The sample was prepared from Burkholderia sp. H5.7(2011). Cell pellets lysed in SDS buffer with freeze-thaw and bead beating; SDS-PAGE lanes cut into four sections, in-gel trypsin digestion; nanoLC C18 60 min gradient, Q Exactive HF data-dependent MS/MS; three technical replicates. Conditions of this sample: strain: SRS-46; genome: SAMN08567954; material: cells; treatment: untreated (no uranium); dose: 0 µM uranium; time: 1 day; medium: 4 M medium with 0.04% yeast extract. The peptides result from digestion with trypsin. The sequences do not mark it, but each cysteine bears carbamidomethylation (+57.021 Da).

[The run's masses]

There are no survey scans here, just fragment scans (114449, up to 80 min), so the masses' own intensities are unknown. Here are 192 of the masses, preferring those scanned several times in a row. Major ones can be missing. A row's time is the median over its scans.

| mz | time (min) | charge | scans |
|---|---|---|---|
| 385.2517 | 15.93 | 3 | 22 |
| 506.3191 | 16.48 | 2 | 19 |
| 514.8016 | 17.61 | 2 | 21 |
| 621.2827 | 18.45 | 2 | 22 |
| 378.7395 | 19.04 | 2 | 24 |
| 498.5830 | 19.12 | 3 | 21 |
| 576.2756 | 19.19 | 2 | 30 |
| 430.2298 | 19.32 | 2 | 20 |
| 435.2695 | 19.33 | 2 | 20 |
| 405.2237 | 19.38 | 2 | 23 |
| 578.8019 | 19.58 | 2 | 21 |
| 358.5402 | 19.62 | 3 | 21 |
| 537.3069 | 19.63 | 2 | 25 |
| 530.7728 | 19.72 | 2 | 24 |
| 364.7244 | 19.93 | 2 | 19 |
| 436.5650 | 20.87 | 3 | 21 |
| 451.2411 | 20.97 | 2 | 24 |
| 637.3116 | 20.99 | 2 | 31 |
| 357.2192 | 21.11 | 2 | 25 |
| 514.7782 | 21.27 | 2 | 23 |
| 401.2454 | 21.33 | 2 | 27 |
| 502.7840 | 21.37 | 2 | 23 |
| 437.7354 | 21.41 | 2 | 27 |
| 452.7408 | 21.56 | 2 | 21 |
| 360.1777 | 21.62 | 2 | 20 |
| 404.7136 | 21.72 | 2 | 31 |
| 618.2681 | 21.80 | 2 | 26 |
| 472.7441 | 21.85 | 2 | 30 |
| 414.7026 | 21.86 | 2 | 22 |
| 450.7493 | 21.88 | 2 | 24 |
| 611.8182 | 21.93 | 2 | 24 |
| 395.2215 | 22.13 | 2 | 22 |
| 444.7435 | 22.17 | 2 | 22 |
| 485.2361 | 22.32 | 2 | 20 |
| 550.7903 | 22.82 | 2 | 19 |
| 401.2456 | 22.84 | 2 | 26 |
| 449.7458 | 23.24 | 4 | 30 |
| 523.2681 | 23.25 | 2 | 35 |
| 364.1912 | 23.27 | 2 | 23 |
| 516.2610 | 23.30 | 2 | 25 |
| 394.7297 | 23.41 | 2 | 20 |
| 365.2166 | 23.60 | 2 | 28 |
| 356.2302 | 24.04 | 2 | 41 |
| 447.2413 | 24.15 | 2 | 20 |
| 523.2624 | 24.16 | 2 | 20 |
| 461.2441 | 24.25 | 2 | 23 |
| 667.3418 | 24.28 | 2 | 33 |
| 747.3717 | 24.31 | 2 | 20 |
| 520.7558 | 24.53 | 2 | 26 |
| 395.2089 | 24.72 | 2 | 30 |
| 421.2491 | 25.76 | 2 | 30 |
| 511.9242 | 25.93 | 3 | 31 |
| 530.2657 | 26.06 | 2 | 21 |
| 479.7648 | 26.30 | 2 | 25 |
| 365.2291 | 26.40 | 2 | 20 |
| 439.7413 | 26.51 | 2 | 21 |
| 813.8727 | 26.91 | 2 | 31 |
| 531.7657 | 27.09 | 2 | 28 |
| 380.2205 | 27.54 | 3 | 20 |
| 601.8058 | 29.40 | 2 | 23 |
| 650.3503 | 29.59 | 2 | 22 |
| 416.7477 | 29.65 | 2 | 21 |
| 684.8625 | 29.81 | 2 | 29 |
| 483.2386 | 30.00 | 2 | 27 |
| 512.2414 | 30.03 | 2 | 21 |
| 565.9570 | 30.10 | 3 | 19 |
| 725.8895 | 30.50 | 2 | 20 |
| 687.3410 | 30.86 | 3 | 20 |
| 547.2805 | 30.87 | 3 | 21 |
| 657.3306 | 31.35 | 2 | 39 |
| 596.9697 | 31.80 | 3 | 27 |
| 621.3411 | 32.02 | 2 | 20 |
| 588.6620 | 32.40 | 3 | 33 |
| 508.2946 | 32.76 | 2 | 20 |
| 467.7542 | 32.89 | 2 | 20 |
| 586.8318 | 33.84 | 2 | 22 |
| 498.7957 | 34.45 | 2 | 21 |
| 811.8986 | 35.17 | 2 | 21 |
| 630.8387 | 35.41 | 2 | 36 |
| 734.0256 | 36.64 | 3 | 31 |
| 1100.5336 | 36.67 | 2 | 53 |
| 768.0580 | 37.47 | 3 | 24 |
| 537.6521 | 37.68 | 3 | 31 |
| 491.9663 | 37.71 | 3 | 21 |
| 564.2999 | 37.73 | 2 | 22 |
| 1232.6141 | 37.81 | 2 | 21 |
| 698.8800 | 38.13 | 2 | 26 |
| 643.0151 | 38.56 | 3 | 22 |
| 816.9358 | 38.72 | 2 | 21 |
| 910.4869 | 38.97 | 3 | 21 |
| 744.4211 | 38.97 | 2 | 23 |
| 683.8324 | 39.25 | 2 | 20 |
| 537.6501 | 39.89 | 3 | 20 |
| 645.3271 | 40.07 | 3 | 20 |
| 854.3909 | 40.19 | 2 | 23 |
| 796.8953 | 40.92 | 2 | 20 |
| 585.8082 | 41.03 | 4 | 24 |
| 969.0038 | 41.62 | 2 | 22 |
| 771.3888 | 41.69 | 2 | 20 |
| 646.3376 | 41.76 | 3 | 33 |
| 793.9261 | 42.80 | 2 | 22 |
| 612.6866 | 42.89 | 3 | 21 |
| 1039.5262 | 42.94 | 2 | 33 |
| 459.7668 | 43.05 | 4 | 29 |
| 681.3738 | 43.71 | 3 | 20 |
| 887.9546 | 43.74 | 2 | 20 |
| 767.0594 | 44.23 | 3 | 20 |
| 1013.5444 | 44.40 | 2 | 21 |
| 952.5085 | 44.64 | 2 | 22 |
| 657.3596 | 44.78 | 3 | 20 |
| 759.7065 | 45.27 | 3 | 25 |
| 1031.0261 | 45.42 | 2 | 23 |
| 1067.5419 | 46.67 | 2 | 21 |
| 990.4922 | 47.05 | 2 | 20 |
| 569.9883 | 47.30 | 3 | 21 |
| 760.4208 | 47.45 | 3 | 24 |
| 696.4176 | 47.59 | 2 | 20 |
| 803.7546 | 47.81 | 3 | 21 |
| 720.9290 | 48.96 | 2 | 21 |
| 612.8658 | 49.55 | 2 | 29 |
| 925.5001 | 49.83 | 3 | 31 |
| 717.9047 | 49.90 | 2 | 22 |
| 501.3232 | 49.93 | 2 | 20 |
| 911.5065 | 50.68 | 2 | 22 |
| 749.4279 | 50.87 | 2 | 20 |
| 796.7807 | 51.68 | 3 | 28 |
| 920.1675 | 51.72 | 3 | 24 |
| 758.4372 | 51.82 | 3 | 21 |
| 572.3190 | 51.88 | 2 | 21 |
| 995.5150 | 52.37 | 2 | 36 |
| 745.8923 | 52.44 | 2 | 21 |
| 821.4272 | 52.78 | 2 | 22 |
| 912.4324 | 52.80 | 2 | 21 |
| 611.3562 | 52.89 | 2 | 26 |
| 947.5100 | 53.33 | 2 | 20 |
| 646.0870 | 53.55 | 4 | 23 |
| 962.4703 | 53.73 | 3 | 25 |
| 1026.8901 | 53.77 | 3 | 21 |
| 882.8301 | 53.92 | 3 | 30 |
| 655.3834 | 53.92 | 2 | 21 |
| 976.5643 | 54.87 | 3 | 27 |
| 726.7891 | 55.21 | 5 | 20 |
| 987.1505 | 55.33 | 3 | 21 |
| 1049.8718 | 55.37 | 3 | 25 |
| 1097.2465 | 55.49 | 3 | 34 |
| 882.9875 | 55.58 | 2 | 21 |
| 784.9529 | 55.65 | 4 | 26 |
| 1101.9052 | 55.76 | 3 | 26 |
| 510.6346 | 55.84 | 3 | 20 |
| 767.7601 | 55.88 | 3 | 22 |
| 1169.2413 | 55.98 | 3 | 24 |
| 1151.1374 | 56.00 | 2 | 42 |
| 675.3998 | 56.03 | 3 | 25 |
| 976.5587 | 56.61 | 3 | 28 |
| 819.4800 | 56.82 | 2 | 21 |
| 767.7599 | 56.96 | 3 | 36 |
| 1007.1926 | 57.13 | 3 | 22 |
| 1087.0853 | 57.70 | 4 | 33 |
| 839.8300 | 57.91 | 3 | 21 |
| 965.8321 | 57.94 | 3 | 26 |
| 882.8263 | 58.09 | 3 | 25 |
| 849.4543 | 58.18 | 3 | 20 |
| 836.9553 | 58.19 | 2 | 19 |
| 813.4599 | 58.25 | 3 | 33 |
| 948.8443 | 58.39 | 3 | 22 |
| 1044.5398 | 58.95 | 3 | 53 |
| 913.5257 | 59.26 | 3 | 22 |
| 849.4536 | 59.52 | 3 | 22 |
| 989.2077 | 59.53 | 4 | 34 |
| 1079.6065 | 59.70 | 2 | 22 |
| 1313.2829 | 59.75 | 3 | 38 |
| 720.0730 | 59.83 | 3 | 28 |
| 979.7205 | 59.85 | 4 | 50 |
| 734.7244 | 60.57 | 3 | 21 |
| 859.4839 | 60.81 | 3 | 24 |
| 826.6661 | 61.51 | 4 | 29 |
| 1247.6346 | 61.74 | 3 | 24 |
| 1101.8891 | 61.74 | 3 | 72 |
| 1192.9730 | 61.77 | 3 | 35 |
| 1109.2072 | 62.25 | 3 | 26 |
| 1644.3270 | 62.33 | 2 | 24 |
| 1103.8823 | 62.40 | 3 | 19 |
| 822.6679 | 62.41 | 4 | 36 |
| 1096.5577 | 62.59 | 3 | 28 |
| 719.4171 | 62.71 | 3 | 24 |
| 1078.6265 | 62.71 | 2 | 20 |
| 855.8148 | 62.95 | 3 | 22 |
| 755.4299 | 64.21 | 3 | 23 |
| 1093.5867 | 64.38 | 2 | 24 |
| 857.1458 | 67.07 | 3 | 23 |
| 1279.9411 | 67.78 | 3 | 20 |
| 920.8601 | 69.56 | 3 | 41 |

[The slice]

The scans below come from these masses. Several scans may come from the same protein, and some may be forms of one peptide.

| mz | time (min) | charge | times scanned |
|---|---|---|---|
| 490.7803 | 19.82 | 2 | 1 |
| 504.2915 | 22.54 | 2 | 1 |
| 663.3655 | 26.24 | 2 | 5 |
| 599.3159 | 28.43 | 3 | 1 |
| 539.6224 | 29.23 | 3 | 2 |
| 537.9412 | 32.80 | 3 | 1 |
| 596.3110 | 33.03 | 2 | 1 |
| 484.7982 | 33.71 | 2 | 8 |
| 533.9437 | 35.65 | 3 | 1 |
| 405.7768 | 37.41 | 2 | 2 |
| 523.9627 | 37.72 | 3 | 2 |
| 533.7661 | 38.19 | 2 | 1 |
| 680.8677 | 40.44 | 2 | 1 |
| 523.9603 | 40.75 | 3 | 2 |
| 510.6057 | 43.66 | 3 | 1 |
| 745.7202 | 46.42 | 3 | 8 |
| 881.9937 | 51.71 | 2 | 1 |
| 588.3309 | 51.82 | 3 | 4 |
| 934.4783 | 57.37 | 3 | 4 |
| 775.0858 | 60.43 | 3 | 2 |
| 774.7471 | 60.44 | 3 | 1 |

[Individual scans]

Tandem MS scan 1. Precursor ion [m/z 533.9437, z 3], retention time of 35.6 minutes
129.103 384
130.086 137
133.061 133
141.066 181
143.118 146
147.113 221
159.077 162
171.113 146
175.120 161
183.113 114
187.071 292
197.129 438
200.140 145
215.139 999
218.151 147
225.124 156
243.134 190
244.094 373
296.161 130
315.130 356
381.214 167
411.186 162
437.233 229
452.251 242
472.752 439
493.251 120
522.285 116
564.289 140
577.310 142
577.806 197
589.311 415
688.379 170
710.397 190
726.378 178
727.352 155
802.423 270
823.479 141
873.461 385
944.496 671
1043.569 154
First choice: ELADQVAANVHAYAK
ID confidence: near certain
From: DEAD-box ATP-dependent RNA helicase RhpA (DPR02_31805, A0AAQ0JHQ4, Burkholderia cepacia)
Peaks accounted for: 215.139 (a2), 944.496 (y9), 472.752 (y9 2+), 589.311 (y5), 873.461 (y8), 129.103 (y1-H2O), 244.094 (int DQ), 315.130 (int ADQ), 187.071 (int AD), 802.423 (y7), 452.251 (y4), 437.233 (y8 2+), 147.113 (y1), 577.806 (y11-NH3 2+), 243.134 (b2), 688.379 (y6), 381.214 (y3), 411.186 (b4-H2O), 159.077 (int AD-CO), 225.124 (b2-H2O), 1043.569 (y10), 218.151 (y2), 143.118 (int VA-CO), 171.113 (int VA), 200.140 (y2-H2O), 130.086 (y1-NH3), 296.161 (b3-H2O), 522.285 (y10 2+)

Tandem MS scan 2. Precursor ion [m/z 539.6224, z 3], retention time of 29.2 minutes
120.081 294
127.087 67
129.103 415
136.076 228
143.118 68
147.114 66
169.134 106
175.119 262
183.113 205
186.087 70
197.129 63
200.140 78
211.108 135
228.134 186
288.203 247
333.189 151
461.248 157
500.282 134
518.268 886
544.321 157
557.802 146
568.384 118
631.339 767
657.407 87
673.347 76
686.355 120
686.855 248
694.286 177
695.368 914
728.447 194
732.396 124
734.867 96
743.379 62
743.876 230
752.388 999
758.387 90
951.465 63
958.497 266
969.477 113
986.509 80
First choice: LNQFRPETIGQASR
ID confidence: near certain
From: tRNA uridine 5-carboxymethylaminomethyl modification enzyme MnmG (gidA, A0A1B4LEB5, Burkholderia ubonensis)
Peaks accounted for: 752.388 (y13 2+), 695.368 (y12 2+), 518.268 (y5), 631.339 (y11 2+), 120.081 (immonium F), 958.497 (y9), 175.119 (y1), 686.855 (y12-NH3 2+), 743.876 (y13-NH3 2+), 228.134 (b2), 461.248 (y4), 333.189 (y3), 557.802 (y10 2+), 211.108 (b2-NH3), 732.396 (y7), 686.355 (y12-H2O 2+), 969.477 (b8-NH3), 986.509 (b8), 200.140 (a2), 186.087 (int GQ), 743.379 (y13-H2O 2+)

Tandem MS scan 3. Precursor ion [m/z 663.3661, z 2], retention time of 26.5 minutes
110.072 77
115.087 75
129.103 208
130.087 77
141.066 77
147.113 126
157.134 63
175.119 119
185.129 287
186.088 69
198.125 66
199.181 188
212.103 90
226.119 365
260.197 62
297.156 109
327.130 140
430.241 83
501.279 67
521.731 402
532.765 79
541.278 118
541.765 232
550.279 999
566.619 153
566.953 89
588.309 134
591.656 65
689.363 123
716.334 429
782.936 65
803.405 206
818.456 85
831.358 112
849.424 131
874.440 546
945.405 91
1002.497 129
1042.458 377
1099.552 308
First choice: LLPQANTSASPAR
ID confidence: near certain
From: DEAD-box ATP-dependent RNA helicase RhpA (DPR02_31805, A0AAQ0JHQ4, Burkholderia cepacia)
Peaks accounted for: 550.279 (y11 2+), 874.440 (y9), 226.119 (int PQ), 1099.552 (y11), 541.765 (y11-NH3 2+), 803.405 (y8), 199.181 (a2), 588.309 (y6), 1002.497 (y10), 689.363 (y7), 175.119 (y1), 541.278 (y11-H2O 2+), 297.156 (int PQA), 430.241 (y4), 186.088 (int AN), 501.279 (y5), 198.125 (int PQ-CO)

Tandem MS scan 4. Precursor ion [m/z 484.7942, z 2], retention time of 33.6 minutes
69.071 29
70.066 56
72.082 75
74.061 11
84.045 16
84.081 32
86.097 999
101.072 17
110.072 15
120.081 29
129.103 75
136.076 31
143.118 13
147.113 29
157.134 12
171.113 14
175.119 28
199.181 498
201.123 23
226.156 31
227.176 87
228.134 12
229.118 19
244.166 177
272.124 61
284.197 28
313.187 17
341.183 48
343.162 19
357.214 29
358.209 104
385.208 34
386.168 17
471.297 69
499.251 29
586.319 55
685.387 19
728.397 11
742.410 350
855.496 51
First choice: IIGVDINPK
ID confidence: near certain
From: S-(hydroxymethyl)glutathione dehydrogenase (DM43_5426, A0AA89CE99, Burkholderia cepacia)
Peaks accounted for: 86.097 (immonium L/I), 199.181 (a2), 742.410 (y7), 244.166 (y2), 358.209 (y3), 227.176 (b2), 129.103 (y1-H2O), 72.082 (immonium V), 471.297 (y4), 272.124 (int GVD), 70.066 (immonium P), 586.319 (y5), 855.496 (y8), 341.183 (y3-NH3), 385.208 (int IGVD), 84.081 (immonium K-NH3), 226.156 (y2-H2O), 147.113 (y1), 284.197 (b3), 201.123 (int DI-CO), 229.118 (int DI), 685.387 (y6), 343.162 (int DIN), 171.113 (int IG), 143.118 (int IG-CO), 228.134 (int IN)

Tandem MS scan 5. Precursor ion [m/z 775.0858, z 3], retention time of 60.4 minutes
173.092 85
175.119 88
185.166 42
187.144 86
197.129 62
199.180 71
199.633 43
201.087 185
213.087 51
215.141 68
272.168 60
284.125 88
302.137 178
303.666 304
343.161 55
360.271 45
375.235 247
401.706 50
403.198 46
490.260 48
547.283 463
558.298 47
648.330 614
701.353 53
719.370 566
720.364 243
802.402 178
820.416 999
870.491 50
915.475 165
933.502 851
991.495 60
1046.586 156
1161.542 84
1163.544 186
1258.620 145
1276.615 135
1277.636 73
First choice: AETFTGLTGLGDLILTATGDLSR selected as M+1
ID confidence: near certain
From: Glycerol-3-phosphate dehydrogenase [NAD(P)+] (gpsA, A0A2S8J5T9, Burkholderia cepacia)
Peaks accounted for: 820.416 (y8), 933.502 (y9), 648.330 (y6), 719.370 (y7), 547.283 (y5), 375.235 (y3), 720.364 (b7), 1163.544 (b12), 201.087 (b2), 802.402 (y8-H2O), 302.137 (b3), 1046.586 (y10), 1258.620 (b13-H2O), 175.119 (y1), 284.125 (b3-H2O), 187.144 (int LT-CO), 173.092 (a2), 215.141 (int LT), 197.129 (int LT-H2O), 343.161 (int GLGD), 701.353 (y7-H2O), 401.706 (y8-H2O 2+), 490.260 (y4)

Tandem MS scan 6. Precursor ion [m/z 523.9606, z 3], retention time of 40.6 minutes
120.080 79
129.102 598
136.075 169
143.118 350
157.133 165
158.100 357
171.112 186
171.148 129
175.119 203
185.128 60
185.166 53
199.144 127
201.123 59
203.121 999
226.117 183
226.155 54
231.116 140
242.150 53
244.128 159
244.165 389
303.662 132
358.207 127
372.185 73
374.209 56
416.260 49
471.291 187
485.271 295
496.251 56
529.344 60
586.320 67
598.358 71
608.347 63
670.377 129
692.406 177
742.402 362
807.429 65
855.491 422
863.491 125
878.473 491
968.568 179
Relative to scan 4, this peptide measures about 601.29 Da heavier. Recurring here: scan 4's y2, y3, y4, y5, y7 and y8.
First choice: MVGADKIIGVDINPK
ID confidence: near certain
From: S-(hydroxymethyl)glutathione dehydrogenase (DM43_5426, A0AA89CE99, Burkholderia cepacia)
Peaks accounted for: 203.121 (a2), 129.102 (y1-H2O), 855.491 (y8), 244.165 (y2), 742.402 (y7), 471.291 (y4), 968.568 (y9), 231.116 (b2), 670.377 (y13 2+), 358.207 (y3), 372.185 (int GADK), 586.320 (y5), 226.155 (y2-H2O)

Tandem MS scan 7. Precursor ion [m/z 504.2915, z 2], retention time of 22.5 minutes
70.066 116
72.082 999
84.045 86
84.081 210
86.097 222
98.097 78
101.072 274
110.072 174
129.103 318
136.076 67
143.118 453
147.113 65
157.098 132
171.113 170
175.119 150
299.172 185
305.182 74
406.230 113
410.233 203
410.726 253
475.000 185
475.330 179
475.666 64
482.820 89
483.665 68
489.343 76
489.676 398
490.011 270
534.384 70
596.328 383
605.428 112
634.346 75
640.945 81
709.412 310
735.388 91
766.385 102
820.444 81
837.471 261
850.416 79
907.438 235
First choice: AVQLGNHLR
ID confidence: near certain
From: Uncharacterized protein (WI38_04475, A0A117WX12, Burkholderia ubonensis)
Peaks accounted for: 72.082 (immonium V), 143.118 (a2), 596.328 (y5), 709.412 (y6), 101.072 (immonium Q), 837.471 (y7), 410.726 (y7-NH3 2+), 86.097 (immonium L/I), 299.172 (b3), 110.072 (immonium H), 171.113 (b2), 175.119 (y1), 84.045 (immonium Q-NH3), 820.444 (y7-NH3)

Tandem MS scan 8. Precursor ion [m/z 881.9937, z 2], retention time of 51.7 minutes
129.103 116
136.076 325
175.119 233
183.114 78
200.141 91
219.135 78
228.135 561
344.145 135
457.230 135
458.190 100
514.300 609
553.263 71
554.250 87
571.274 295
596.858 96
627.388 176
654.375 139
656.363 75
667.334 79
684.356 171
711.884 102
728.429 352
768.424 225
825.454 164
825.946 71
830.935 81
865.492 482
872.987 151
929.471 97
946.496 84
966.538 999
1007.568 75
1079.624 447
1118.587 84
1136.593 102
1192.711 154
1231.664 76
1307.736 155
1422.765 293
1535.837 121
First choice: INIDDLITHTLPLER
ID confidence: near certain
From: S-(hydroxymethyl)glutathione dehydrogenase (DM43_5426, A0AA89CE99, Burkholderia cepacia)
Peaks accounted for: 966.538 (y8), 514.300 (y4), 228.135 (b2), 865.492 (y7), 1079.624 (y9), 728.429 (y6), 571.274 (b5), 1422.765 (y12), 175.119 (y1), 768.424 (y13 2+), 627.388 (y5), 684.356 (b6), 825.454 (y14 2+), 1307.736 (y11), 1192.711 (y10), 872.987 (prec-H2O 2+), 654.375 (y11 2+), 457.230 (int IDDL), 344.145 (int IDD), 1535.837 (y13), 711.884 (y12 2+), 1136.593 (b10), 458.190 (int NIDD), 596.858 (y10 2+), 200.141 (a2), 554.250 (b5-NH3), 1118.587 (b10-H2O), 667.334 (b6-NH3), 1231.664 (b11-H2O), 656.363 (a6), 553.263 (b5-H2O)

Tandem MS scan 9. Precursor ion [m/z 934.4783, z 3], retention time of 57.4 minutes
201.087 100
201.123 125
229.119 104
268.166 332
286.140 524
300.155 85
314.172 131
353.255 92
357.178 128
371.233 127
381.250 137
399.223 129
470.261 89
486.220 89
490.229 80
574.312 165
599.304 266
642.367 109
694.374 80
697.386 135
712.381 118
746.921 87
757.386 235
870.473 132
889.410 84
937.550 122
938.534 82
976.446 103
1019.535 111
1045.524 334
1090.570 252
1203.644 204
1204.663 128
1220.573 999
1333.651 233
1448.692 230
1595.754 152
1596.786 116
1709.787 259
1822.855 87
First choice: GLDIAELPAVINFDLPFSAEDYVHR
ID confidence: near certain
From: DEAD-box ATP-dependent RNA helicase RhpA (DPR02_31805, A0AAQ0JHQ4, Burkholderia cepacia)
Peaks accounted for: 1220.573 (y10), 286.140 (b3), 1045.524 (y18 2+), 268.166 (int PAV), 599.304 (b6), 1709.787 (y14), 1333.651 (y11), 1448.692 (y12), 574.312 (y4), 1595.754 (y13), 381.250 (int LPAV), 314.172 (int IAE), 399.223 (b4), 201.123 (int LD-CO), 712.381 (b7), 229.119 (int LD), 976.446 (y8), 201.087 (int AE), 470.261 (b5), 1822.855 (y15), 300.155 (int DIA), 889.410 (y7), 490.229 (int INFD), 694.374 (b7-H2O)

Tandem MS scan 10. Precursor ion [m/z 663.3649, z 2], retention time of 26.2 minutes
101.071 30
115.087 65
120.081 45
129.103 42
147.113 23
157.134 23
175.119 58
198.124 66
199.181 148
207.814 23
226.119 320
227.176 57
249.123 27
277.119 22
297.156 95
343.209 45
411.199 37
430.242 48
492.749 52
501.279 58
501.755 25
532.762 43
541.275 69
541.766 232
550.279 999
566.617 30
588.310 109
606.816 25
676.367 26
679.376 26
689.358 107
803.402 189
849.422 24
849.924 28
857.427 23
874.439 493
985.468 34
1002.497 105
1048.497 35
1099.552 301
Same precursor as scan 3 and at about the same time. The peaks in common include that scan's y5, y6, y7, y8, y9, y10, y11 and y11 2+.
First choice: LLPQANTSASPAR
ID confidence: near certain
From: DEAD-box ATP-dependent RNA helicase RhpA (DPR02_31805, A0AAQ0JHQ4, Burkholderia cepacia)
Peaks accounted for: 550.279 (y11 2+), 874.439 (y9), 226.119 (int PQ), 1099.552 (y11), 541.766 (y11-NH3 2+), 803.402 (y8), 199.181 (a2), 588.310 (y6), 689.358 (y7), 1002.497 (y10), 297.156 (int PQA), 541.275 (y11-H2O 2+), 198.124 (int PQ-CO), 501.279 (y5), 175.119 (y1), 227.176 (b2), 492.749 (y10-H2O 2+), 430.242 (y4), 343.209 (y3), 411.199 (int PQAN), 985.468 (y10-NH3), 101.071 (immonium Q), 606.816 (y12 2+), 501.755 (y10 2+)

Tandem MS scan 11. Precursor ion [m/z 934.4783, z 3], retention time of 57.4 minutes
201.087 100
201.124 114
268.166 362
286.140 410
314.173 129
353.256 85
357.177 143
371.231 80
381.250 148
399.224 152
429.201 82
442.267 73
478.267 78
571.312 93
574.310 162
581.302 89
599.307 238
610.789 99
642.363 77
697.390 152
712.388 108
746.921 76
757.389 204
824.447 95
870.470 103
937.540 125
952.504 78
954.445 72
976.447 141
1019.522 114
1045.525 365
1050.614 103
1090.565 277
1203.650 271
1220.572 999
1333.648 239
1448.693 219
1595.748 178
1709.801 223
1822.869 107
Same precursor as scan 9 and at about the same time. Recurring here: that scan's y8, y10, y11, y12, y13, y14, y15 and y18 2+.
First choice: GLDIAELPAVINFDLPFSAEDYVHR
ID confidence: near certain
From: DEAD-box ATP-dependent RNA helicase RhpA (DPR02_31805, A0AAQ0JHQ4, Burkholderia cepacia)
Peaks accounted for: 1220.572 (y10), 286.140 (b3), 1045.525 (y18 2+), 268.166 (int PAV), 1333.648 (y11), 599.307 (b6), 1709.801 (y14), 1448.693 (y12), 1595.748 (y13), 574.310 (y4), 399.224 (b4), 381.250 (int LPAV), 976.447 (y8), 314.173 (int IAE), 712.388 (b7), 1822.869 (y15), 201.087 (int AE), 610.789 (y10 2+), 571.312 (a6), 429.201 (int DIAE), 371.231 (a4), 642.363 (int PAVINF)

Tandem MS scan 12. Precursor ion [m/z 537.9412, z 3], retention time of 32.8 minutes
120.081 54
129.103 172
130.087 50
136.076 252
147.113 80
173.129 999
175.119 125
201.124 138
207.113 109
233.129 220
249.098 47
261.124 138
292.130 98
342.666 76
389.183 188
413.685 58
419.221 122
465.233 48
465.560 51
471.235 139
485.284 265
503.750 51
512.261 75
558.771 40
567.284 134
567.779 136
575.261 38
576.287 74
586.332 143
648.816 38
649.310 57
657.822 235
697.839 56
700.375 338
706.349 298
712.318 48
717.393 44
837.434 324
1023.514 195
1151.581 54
First choice: SLPYQWHNTPNVR
ID confidence: near certain
From: Methionine biosynthesis protein MetW (metW, A0AA88Z7D7, Burkholderia cepacia)
Peaks accounted for: 173.129 (a2), 700.375 (y6), 837.434 (y7), 706.349 (y11 2+), 485.284 (y4), 136.076 (immonium Y), 657.822 (y10 2+), 233.129 (int PY-CO), 1023.514 (y8), 389.183 (int PYQ), 586.332 (y5), 471.235 (y11 3+), 201.124 (b2), 261.124 (int PY), 567.779 (y9-NH3 2+), 567.284 (y9-H2O 2+), 175.119 (y1), 419.221 (y7 2+), 292.130 (int YQ), 512.261 (y8 2+), 576.287 (y9 2+), 649.310 (y10-NH3 2+), 697.839 (y11-NH3 2+), 1151.581 (y9), 503.750 (y8-NH3 2+), 712.318 (int PYQWH), 648.816 (y10-H2O 2+), 575.261 (int PYQW)

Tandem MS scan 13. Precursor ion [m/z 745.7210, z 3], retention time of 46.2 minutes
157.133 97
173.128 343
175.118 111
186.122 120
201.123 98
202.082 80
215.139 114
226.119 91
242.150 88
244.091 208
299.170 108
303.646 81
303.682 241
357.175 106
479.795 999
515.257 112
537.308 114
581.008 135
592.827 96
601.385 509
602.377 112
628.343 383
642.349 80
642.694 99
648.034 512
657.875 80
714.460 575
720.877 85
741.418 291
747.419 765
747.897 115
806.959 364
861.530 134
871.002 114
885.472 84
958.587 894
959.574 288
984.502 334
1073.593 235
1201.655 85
First choice: unknown

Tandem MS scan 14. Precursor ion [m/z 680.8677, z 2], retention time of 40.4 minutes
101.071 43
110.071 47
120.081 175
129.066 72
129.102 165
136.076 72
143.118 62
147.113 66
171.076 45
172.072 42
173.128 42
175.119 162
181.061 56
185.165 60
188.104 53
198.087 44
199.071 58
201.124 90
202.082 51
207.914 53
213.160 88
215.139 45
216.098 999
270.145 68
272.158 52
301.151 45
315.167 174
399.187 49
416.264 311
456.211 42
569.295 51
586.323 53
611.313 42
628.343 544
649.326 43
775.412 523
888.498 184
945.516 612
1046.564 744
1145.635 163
First choice: TNVTGLFPDAAVR
ID confidence: near certain
From: MCE family protein (C5615_01570, A0A2S8J758, Burkholderia cepacia)
Peaks accounted for: 216.098 (b2), 1046.564 (y10), 945.516 (y9), 628.343 (y6), 775.412 (y7), 416.264 (y4), 888.498 (y8), 120.081 (immonium F), 315.167 (b3), 1145.635 (y11), 175.119 (y1), 201.124 (int VT), 199.071 (b2-NH3), 188.104 (a2), 586.323 (b6), 569.295 (b6-NH3), 399.187 (b4-NH3), 198.087 (b2-H2O), 456.211 (b5-NH3), 173.128 (int VT-CO), 611.313 (y6-NH3)

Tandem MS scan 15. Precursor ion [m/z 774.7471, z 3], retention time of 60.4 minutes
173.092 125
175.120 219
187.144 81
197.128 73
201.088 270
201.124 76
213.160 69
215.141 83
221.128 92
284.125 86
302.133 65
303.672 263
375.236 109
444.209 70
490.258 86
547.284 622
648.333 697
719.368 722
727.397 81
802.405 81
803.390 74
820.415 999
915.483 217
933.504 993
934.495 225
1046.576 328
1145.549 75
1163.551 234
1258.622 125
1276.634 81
First choice: AETFTGLTGLGDLILTATGDLSR
ID confidence: near certain
From: Glycerol-3-phosphate dehydrogenase [NAD(P)+] (gpsA, A0A2S8J5T9, Burkholderia cepacia)
Peaks accounted for: 820.415 (y8), 933.504 (y9), 719.368 (y7), 648.333 (y6), 547.284 (y5), 1046.576 (y10), 201.088 (b2), 1163.551 (b12), 175.120 (y1), 915.483 (y9-H2O), 1258.622 (b13-H2O), 173.092 (a2), 375.236 (y3), 284.125 (b3-H2O), 490.258 (y4), 215.141 (int LT), 187.144 (int LT-CO), 802.405 (y8-H2O), 1276.634 (b13), 201.124 (int LS), 1145.549 (b12-H2O), 803.390 (b8-H2O), 197.128 (int LT-H2O), 302.133 (b3)

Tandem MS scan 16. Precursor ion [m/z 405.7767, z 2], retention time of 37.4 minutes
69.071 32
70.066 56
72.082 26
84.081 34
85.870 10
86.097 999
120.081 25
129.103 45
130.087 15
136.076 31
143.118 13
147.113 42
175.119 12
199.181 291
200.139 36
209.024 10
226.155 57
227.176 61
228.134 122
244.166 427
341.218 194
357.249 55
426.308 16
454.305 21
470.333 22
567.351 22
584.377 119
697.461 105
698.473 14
First choice: ILNLLPK
ID confidence: near certain
From: DEAD-box ATP-dependent RNA helicase RhpA (DPR02_31805, A0AAQ0JHQ4, Burkholderia cepacia)
Peaks accounted for: 86.097 (immonium L/I), 244.166 (y2), 199.181 (a2), 341.218 (b3), 228.134 (int LN), 584.377 (y5), 697.461 (y6), 227.176 (b2), 226.155 (y2-H2O), 70.066 (immonium P), 357.249 (y3), 129.103 (y1-H2O), 147.113 (y1), 200.139 (int LN-CO), 84.081 (immonium K-NH3), 567.351 (y5-NH3), 470.333 (y4), 454.305 (b4), 426.308 (a4), 130.087 (y1-NH3)

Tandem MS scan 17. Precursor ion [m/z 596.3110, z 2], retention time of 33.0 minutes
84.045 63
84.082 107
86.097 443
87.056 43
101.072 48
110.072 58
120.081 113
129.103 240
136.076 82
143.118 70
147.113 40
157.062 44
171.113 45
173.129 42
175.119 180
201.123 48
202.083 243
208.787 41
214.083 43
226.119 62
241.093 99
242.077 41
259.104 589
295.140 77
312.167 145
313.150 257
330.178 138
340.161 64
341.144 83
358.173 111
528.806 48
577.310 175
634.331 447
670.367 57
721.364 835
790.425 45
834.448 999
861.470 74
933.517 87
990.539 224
First choice: SNGVLSGPSFAR
ID confidence: near certain
From: Glycerol-3-phosphate dehydrogenase [NAD(P)+] (gpsA, A0A2S8J5T9, Burkholderia cepacia)
Peaks accounted for: 834.448 (y8), 721.364 (y7), 259.104 (b3), 634.331 (y6), 86.097 (immonium L/I), 202.083 (b2), 990.539 (y10), 175.119 (y1), 577.310 (y5), 330.178 (a4), 120.081 (immonium F), 358.173 (b4), 241.093 (b3-H2O), 933.517 (y9), 341.144 (b4-NH3), 340.161 (b4-H2O), 201.123 (int LS), 87.056 (immonium N), 173.129 (int LS-CO), 242.077 (b3-NH3)

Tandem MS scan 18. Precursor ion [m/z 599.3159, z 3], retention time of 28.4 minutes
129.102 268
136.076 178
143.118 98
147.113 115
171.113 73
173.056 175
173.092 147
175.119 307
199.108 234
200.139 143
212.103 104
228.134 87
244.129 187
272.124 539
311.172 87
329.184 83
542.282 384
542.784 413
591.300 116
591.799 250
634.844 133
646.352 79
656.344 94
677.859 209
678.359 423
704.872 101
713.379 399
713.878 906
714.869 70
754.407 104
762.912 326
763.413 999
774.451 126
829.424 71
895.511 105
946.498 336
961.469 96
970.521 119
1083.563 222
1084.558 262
First choice: DGVVASAIHGDKTQIER
ID confidence: near certain
From: DEAD-box ATP-dependent RNA helicase RhpA (DPR02_31805, A0AAQ0JHQ4, Burkholderia cepacia)
Peaks accounted for: 272.124 (b3), 542.784 (y9 2+ isotope), 713.379 (b8), 542.282 (y9 2+), 946.498 (y8), 762.912 (y14 2+), 175.119 (y1), 1084.558 (y9 isotope), 1083.563 (y9), 677.859 (y12 2+), 244.129 (a3), 173.056 (b2), 774.451 (y6), 329.184 (int VASA), 646.352 (y5)

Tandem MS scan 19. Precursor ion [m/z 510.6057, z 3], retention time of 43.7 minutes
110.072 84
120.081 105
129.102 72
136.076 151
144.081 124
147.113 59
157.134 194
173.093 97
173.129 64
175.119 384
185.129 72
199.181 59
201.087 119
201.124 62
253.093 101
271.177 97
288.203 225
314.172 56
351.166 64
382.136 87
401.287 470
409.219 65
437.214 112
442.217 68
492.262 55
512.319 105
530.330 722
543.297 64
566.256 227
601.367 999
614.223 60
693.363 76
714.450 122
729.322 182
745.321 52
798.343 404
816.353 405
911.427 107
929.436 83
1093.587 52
First choice: AIDHEYSLAELLR
ID confidence: near certain
From: tRNA uridine 5-carboxymethylaminomethyl modification enzyme MnmG (gidA, A0A1B4LEB5, Burkholderia ubonensis)
Peaks accounted for: 601.367 (y5), 530.330 (y4), 401.287 (y3), 816.353 (b7), 798.343 (b7-H2O), 175.119 (y1), 566.256 (b5), 288.203 (y2), 157.134 (a2), 729.322 (b6), 136.076 (immonium Y), 714.450 (y6), 201.087 (int AE), 437.214 (b4), 911.427 (b8-H2O), 512.319 (y4-H2O), 253.093 (int DH), 173.093 (int AE-CO), 271.177 (y2-NH3), 382.136 (int DHE), 110.072 (immonium H), 929.436 (b8), 185.129 (b2), 409.219 (a4), 173.129 (int SL-CO), 201.124 (int SL), 314.172 (int LAE), 1093.587 (y9)

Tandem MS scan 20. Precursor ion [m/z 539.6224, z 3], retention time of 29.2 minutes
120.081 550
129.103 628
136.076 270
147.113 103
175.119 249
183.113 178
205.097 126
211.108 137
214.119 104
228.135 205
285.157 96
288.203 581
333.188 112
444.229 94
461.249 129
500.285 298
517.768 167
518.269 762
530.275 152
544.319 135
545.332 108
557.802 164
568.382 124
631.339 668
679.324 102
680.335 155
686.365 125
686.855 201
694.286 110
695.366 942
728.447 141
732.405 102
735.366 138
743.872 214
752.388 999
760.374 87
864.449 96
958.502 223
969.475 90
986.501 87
The same precursor as scan 2 and at about the same time. Shared peaks include scan 2's y4, y5, y7, y9, y10 2+, y11 2+, y12 2+ and y13 2+.
First choice: LNQFRPETIGQASR
ID confidence: near certain
From: tRNA uridine 5-carboxymethylaminomethyl modification enzyme MnmG (gidA, A0A1B4LEB5, Burkholderia ubonensis)
Peaks accounted for: 752.388 (y13 2+), 695.366 (y12 2+), 518.269 (y5), 631.339 (y11 2+), 120.081 (immonium F), 175.119 (y1), 958.502 (y9), 743.872 (y13-NH3 2+), 228.135 (b2), 686.855 (y12-NH3 2+), 557.802 (y10 2+), 530.275 (int FRPE), 211.108 (b2-NH3), 461.249 (y4), 686.365 (y12-H2O 2+), 333.188 (y3), 732.405 (y7), 969.475 (b8-NH3), 986.501 (b8)

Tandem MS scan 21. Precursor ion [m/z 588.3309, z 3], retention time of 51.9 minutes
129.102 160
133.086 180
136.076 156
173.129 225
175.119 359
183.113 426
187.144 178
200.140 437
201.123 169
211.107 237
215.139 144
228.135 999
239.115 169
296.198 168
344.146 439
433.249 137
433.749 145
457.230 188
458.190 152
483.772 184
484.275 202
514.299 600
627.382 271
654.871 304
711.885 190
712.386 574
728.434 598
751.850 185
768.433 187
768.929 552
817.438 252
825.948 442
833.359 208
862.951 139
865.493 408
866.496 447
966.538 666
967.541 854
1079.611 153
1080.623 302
Same neutral mass as scan 8, in a different charge state and at about the same time. The peaks in common include scan 8's y1, y4, y5, y6, y7, y8, y12 2+ and y13 2+.
First choice: INIDDLITHTLPLER
ID confidence: near certain
From: S-(hydroxymethyl)glutathione dehydrogenase (DM43_5426, A0AA89CE99, Burkholderia cepacia)
Peaks accounted for: 228.135 (b2), 966.538 (y8), 514.299 (y4), 728.434 (y6), 866.496 (y7 isotope), 344.146 (int IDD), 200.140 (a2), 865.493 (y7), 175.119 (y1), 627.382 (y5), 211.107 (b2-NH3), 484.275 (y8 2+ isotope), 711.885 (y12 2+), 457.230 (int IDDL), 768.433 (y13 2+), 483.772 (y8 2+), 187.144 (int IT-CO), 239.115 (int TH), 458.190 (int NIDD), 433.749 (y7 2+ isotope), 215.139 (int IT), 433.249 (y7 2+)

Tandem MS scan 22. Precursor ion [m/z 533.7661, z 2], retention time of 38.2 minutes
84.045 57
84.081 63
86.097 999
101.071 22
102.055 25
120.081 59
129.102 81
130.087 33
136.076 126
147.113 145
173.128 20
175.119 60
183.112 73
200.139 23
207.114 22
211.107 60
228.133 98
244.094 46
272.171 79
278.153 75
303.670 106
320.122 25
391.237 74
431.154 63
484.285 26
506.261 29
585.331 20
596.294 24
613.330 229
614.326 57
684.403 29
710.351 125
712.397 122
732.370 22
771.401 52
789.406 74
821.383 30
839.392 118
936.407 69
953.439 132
First choice: INEGFDLMK
ID confidence: near certain
From: S-(hydroxymethyl)glutathione dehydrogenase (DM43_5426, A0AA89CE99, Burkholderia cepacia)
Peaks accounted for: 86.097 (immonium L/I), 147.113 (y1), 953.439 (y8), 710.351 (y6), 839.392 (y7), 228.133 (b2), 129.102 (y1-H2O), 278.153 (y2), 391.237 (y3), 936.407 (y8-NH3), 84.081 (immonium K-NH3), 211.107 (b2-NH3), 120.081 (immonium F), 84.045 (immonium E-H2O), 244.094 (int NE), 130.087 (y1-NH3), 821.383 (y7-H2O), 506.261 (y4), 320.122 (int GFD), 102.055 (immonium E), 200.139 (a2)

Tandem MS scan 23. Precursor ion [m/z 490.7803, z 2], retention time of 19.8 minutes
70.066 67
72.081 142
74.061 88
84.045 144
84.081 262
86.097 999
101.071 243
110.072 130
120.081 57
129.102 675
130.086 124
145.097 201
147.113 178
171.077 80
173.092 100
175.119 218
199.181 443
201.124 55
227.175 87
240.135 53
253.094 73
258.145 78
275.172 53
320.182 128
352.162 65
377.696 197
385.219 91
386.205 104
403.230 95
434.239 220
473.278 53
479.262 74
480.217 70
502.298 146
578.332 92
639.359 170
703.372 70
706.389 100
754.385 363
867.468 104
First choice: LLDHVQQK
ID confidence: near certain
From: DEAD-box ATP-dependent RNA helicase RhpA (DPR02_31805, A0AAQ0JHQ4, Burkholderia cepacia)
Peaks accounted for: 86.097 (immonium L/I), 129.102 (y1-H2O), 199.181 (a2), 754.385 (y6), 84.081 (immonium K-NH3), 101.071 (immonium Q), 434.239 (y7 2+), 377.696 (y6 2+), 147.113 (y1), 639.359 (y5), 502.298 (y4), 84.045 (immonium Q-NH3), 72.081 (immonium V), 110.072 (immonium H), 320.182 (y5 2+), 130.086 (y1-NH3), 867.468 (y7), 386.205 (y3-NH3), 706.389 (b6), 403.230 (y3), 578.332 (b5), 385.219 (y3-H2O), 227.175 (b2), 258.145 (y2-NH3), 479.262 (b4), 253.094 (int DH), 480.217 (int DHVQ), 352.162 (int DHV), 275.172 (y2), 240.135 (b4 2+)

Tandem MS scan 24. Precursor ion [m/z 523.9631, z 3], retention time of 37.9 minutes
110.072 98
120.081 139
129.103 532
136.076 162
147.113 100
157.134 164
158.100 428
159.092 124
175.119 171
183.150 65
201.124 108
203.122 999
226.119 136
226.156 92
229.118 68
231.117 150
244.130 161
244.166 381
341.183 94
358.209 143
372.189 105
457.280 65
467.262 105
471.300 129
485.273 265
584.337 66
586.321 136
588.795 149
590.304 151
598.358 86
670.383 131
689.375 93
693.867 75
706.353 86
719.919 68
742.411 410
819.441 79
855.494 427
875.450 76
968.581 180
Same precursor as scan 6, but 3 min earlier. The peaks in common include scan 6's b2, y2, y3, y5, y7, y8, y9 and y13 2+.
First choice: MVGADKIIGVDINPK
ID confidence: near certain
From: S-(hydroxymethyl)glutathione dehydrogenase (DM43_5426, A0AA89CE99, Burkholderia cepacia)
Peaks accounted for: 203.122 (a2), 129.103 (y1-H2O), 855.494 (y8), 742.411 (y7), 244.166 (y2), 968.581 (y9), 244.130 (int DK), 231.117 (b2), 358.209 (y3), 586.321 (y5), 670.383 (y13 2+), 201.124 (int DI-CO), 372.189 (int GADK), 147.113 (y1), 341.183 (y3-NH3), 226.156 (y2-H2O), 229.118 (int DI), 719.919 (y14 2+)

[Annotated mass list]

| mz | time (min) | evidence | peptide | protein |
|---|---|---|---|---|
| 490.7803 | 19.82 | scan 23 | LLDHVQQK | DEAD-box ATP-dependent RNA helicase RhpA (A0AAQ0JHQ4) |
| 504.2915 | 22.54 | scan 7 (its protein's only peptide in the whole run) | AVQLGNHLR | Uncharacterized protein (A0A117WX12) (rests on one peptide) |
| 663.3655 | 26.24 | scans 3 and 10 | LLPQANTSASPAR | DEAD-box ATP-dependent RNA helicase RhpA (A0AAQ0JHQ4) |
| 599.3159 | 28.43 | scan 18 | DGVVASAIHGDKTQIER | DEAD-box ATP-dependent RNA helicase RhpA (A0AAQ0JHQ4) |
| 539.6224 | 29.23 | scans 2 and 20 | LNQFRPETIGQASR | gidA |
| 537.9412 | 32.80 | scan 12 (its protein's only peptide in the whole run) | SLPYQWHNTPNVR | metW (rests on one peptide) |
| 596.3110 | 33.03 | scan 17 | SNGVLSGPSFAR | gpsA |
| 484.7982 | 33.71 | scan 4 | IIGVDINPK | S-(hydroxymethyl)glutathione dehydrogenase (A0AA89CE99) |
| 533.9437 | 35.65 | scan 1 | ELADQVAANVHAYAK | DEAD-box ATP-dependent RNA helicase RhpA (A0AAQ0JHQ4) |
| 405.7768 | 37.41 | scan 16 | ILNLLPK | DEAD-box ATP-dependent RNA helicase RhpA (A0AAQ0JHQ4) |
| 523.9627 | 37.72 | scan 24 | MVGADKIIGVDINPK | S-(hydroxymethyl)glutathione dehydrogenase (A0AA89CE99) |
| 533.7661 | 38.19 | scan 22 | INEGFDLMK | S-(hydroxymethyl)glutathione dehydrogenase (A0AA89CE99) |
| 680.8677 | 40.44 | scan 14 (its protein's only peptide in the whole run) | TNVTGLFPDAAVR | MCE family protein (A0A2S8J758) (rests on one peptide) |
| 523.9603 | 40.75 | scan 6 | MVGADKIIGVDINPK | S-(hydroxymethyl)glutathione dehydrogenase (A0AA89CE99) |
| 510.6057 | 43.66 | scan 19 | AIDHEYSLAELLR | gidA |
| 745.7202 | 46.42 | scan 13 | unlabelled | - |
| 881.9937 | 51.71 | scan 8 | INIDDLITHTLPLER | S-(hydroxymethyl)glutathione dehydrogenase (A0AA89CE99) |
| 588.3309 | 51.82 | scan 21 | INIDDLITHTLPLER | S-(hydroxymethyl)glutathione dehydrogenase (A0AA89CE99) |
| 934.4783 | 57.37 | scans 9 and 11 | GLDIAELPAVINFDLPFSAEDYVHR | DEAD-box ATP-dependent RNA helicase RhpA (A0AAQ0JHQ4) |
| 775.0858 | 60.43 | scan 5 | AETFTGLTGLGDLILTATGDLSR selected as M+1 | gpsA |
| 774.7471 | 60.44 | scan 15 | AETFTGLTGLGDLILTATGDLSR | gpsA |

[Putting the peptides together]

- Scans 1, 3, 9, 10, 11, 16, 18 and 23: 6 peptides of DEAD-box ATP-dependent RNA helicase RhpA (DPR02_31805, A0AAQ0JHQ4, Burkholderia cepacia). These scans cover residues 95-107, 120-134, 170-177, 207-213, 302-318 and 342-366 of its 522 residues.
- Scans 2, 19 and 20: 2 peptides of tRNA uridine 5-carboxymethylaminomethyl modification enzyme MnmG (gidA, A0A1B4LEB5, Burkholderia ubonensis). These scans cover residues 503-515 and 600-613 of its 658 residues.
- Scans 4, 6, 8, 21, 22 and 24: 4 peptides of S-(hydroxymethyl)glutathione dehydrogenase (DM43_5426, A0AA89CE99, Burkholderia cepacia). These scans cover residues 208-222 and 334-357 of its 368 residues.
- Scans 5, 15 and 17: 2 peptides of Glycerol-3-phosphate dehydrogenase [NAD(P)+] (gpsA, A0A2S8J5T9, Burkholderia cepacia). These scans cover residues 131-142 and 234-256 of its 332 residues.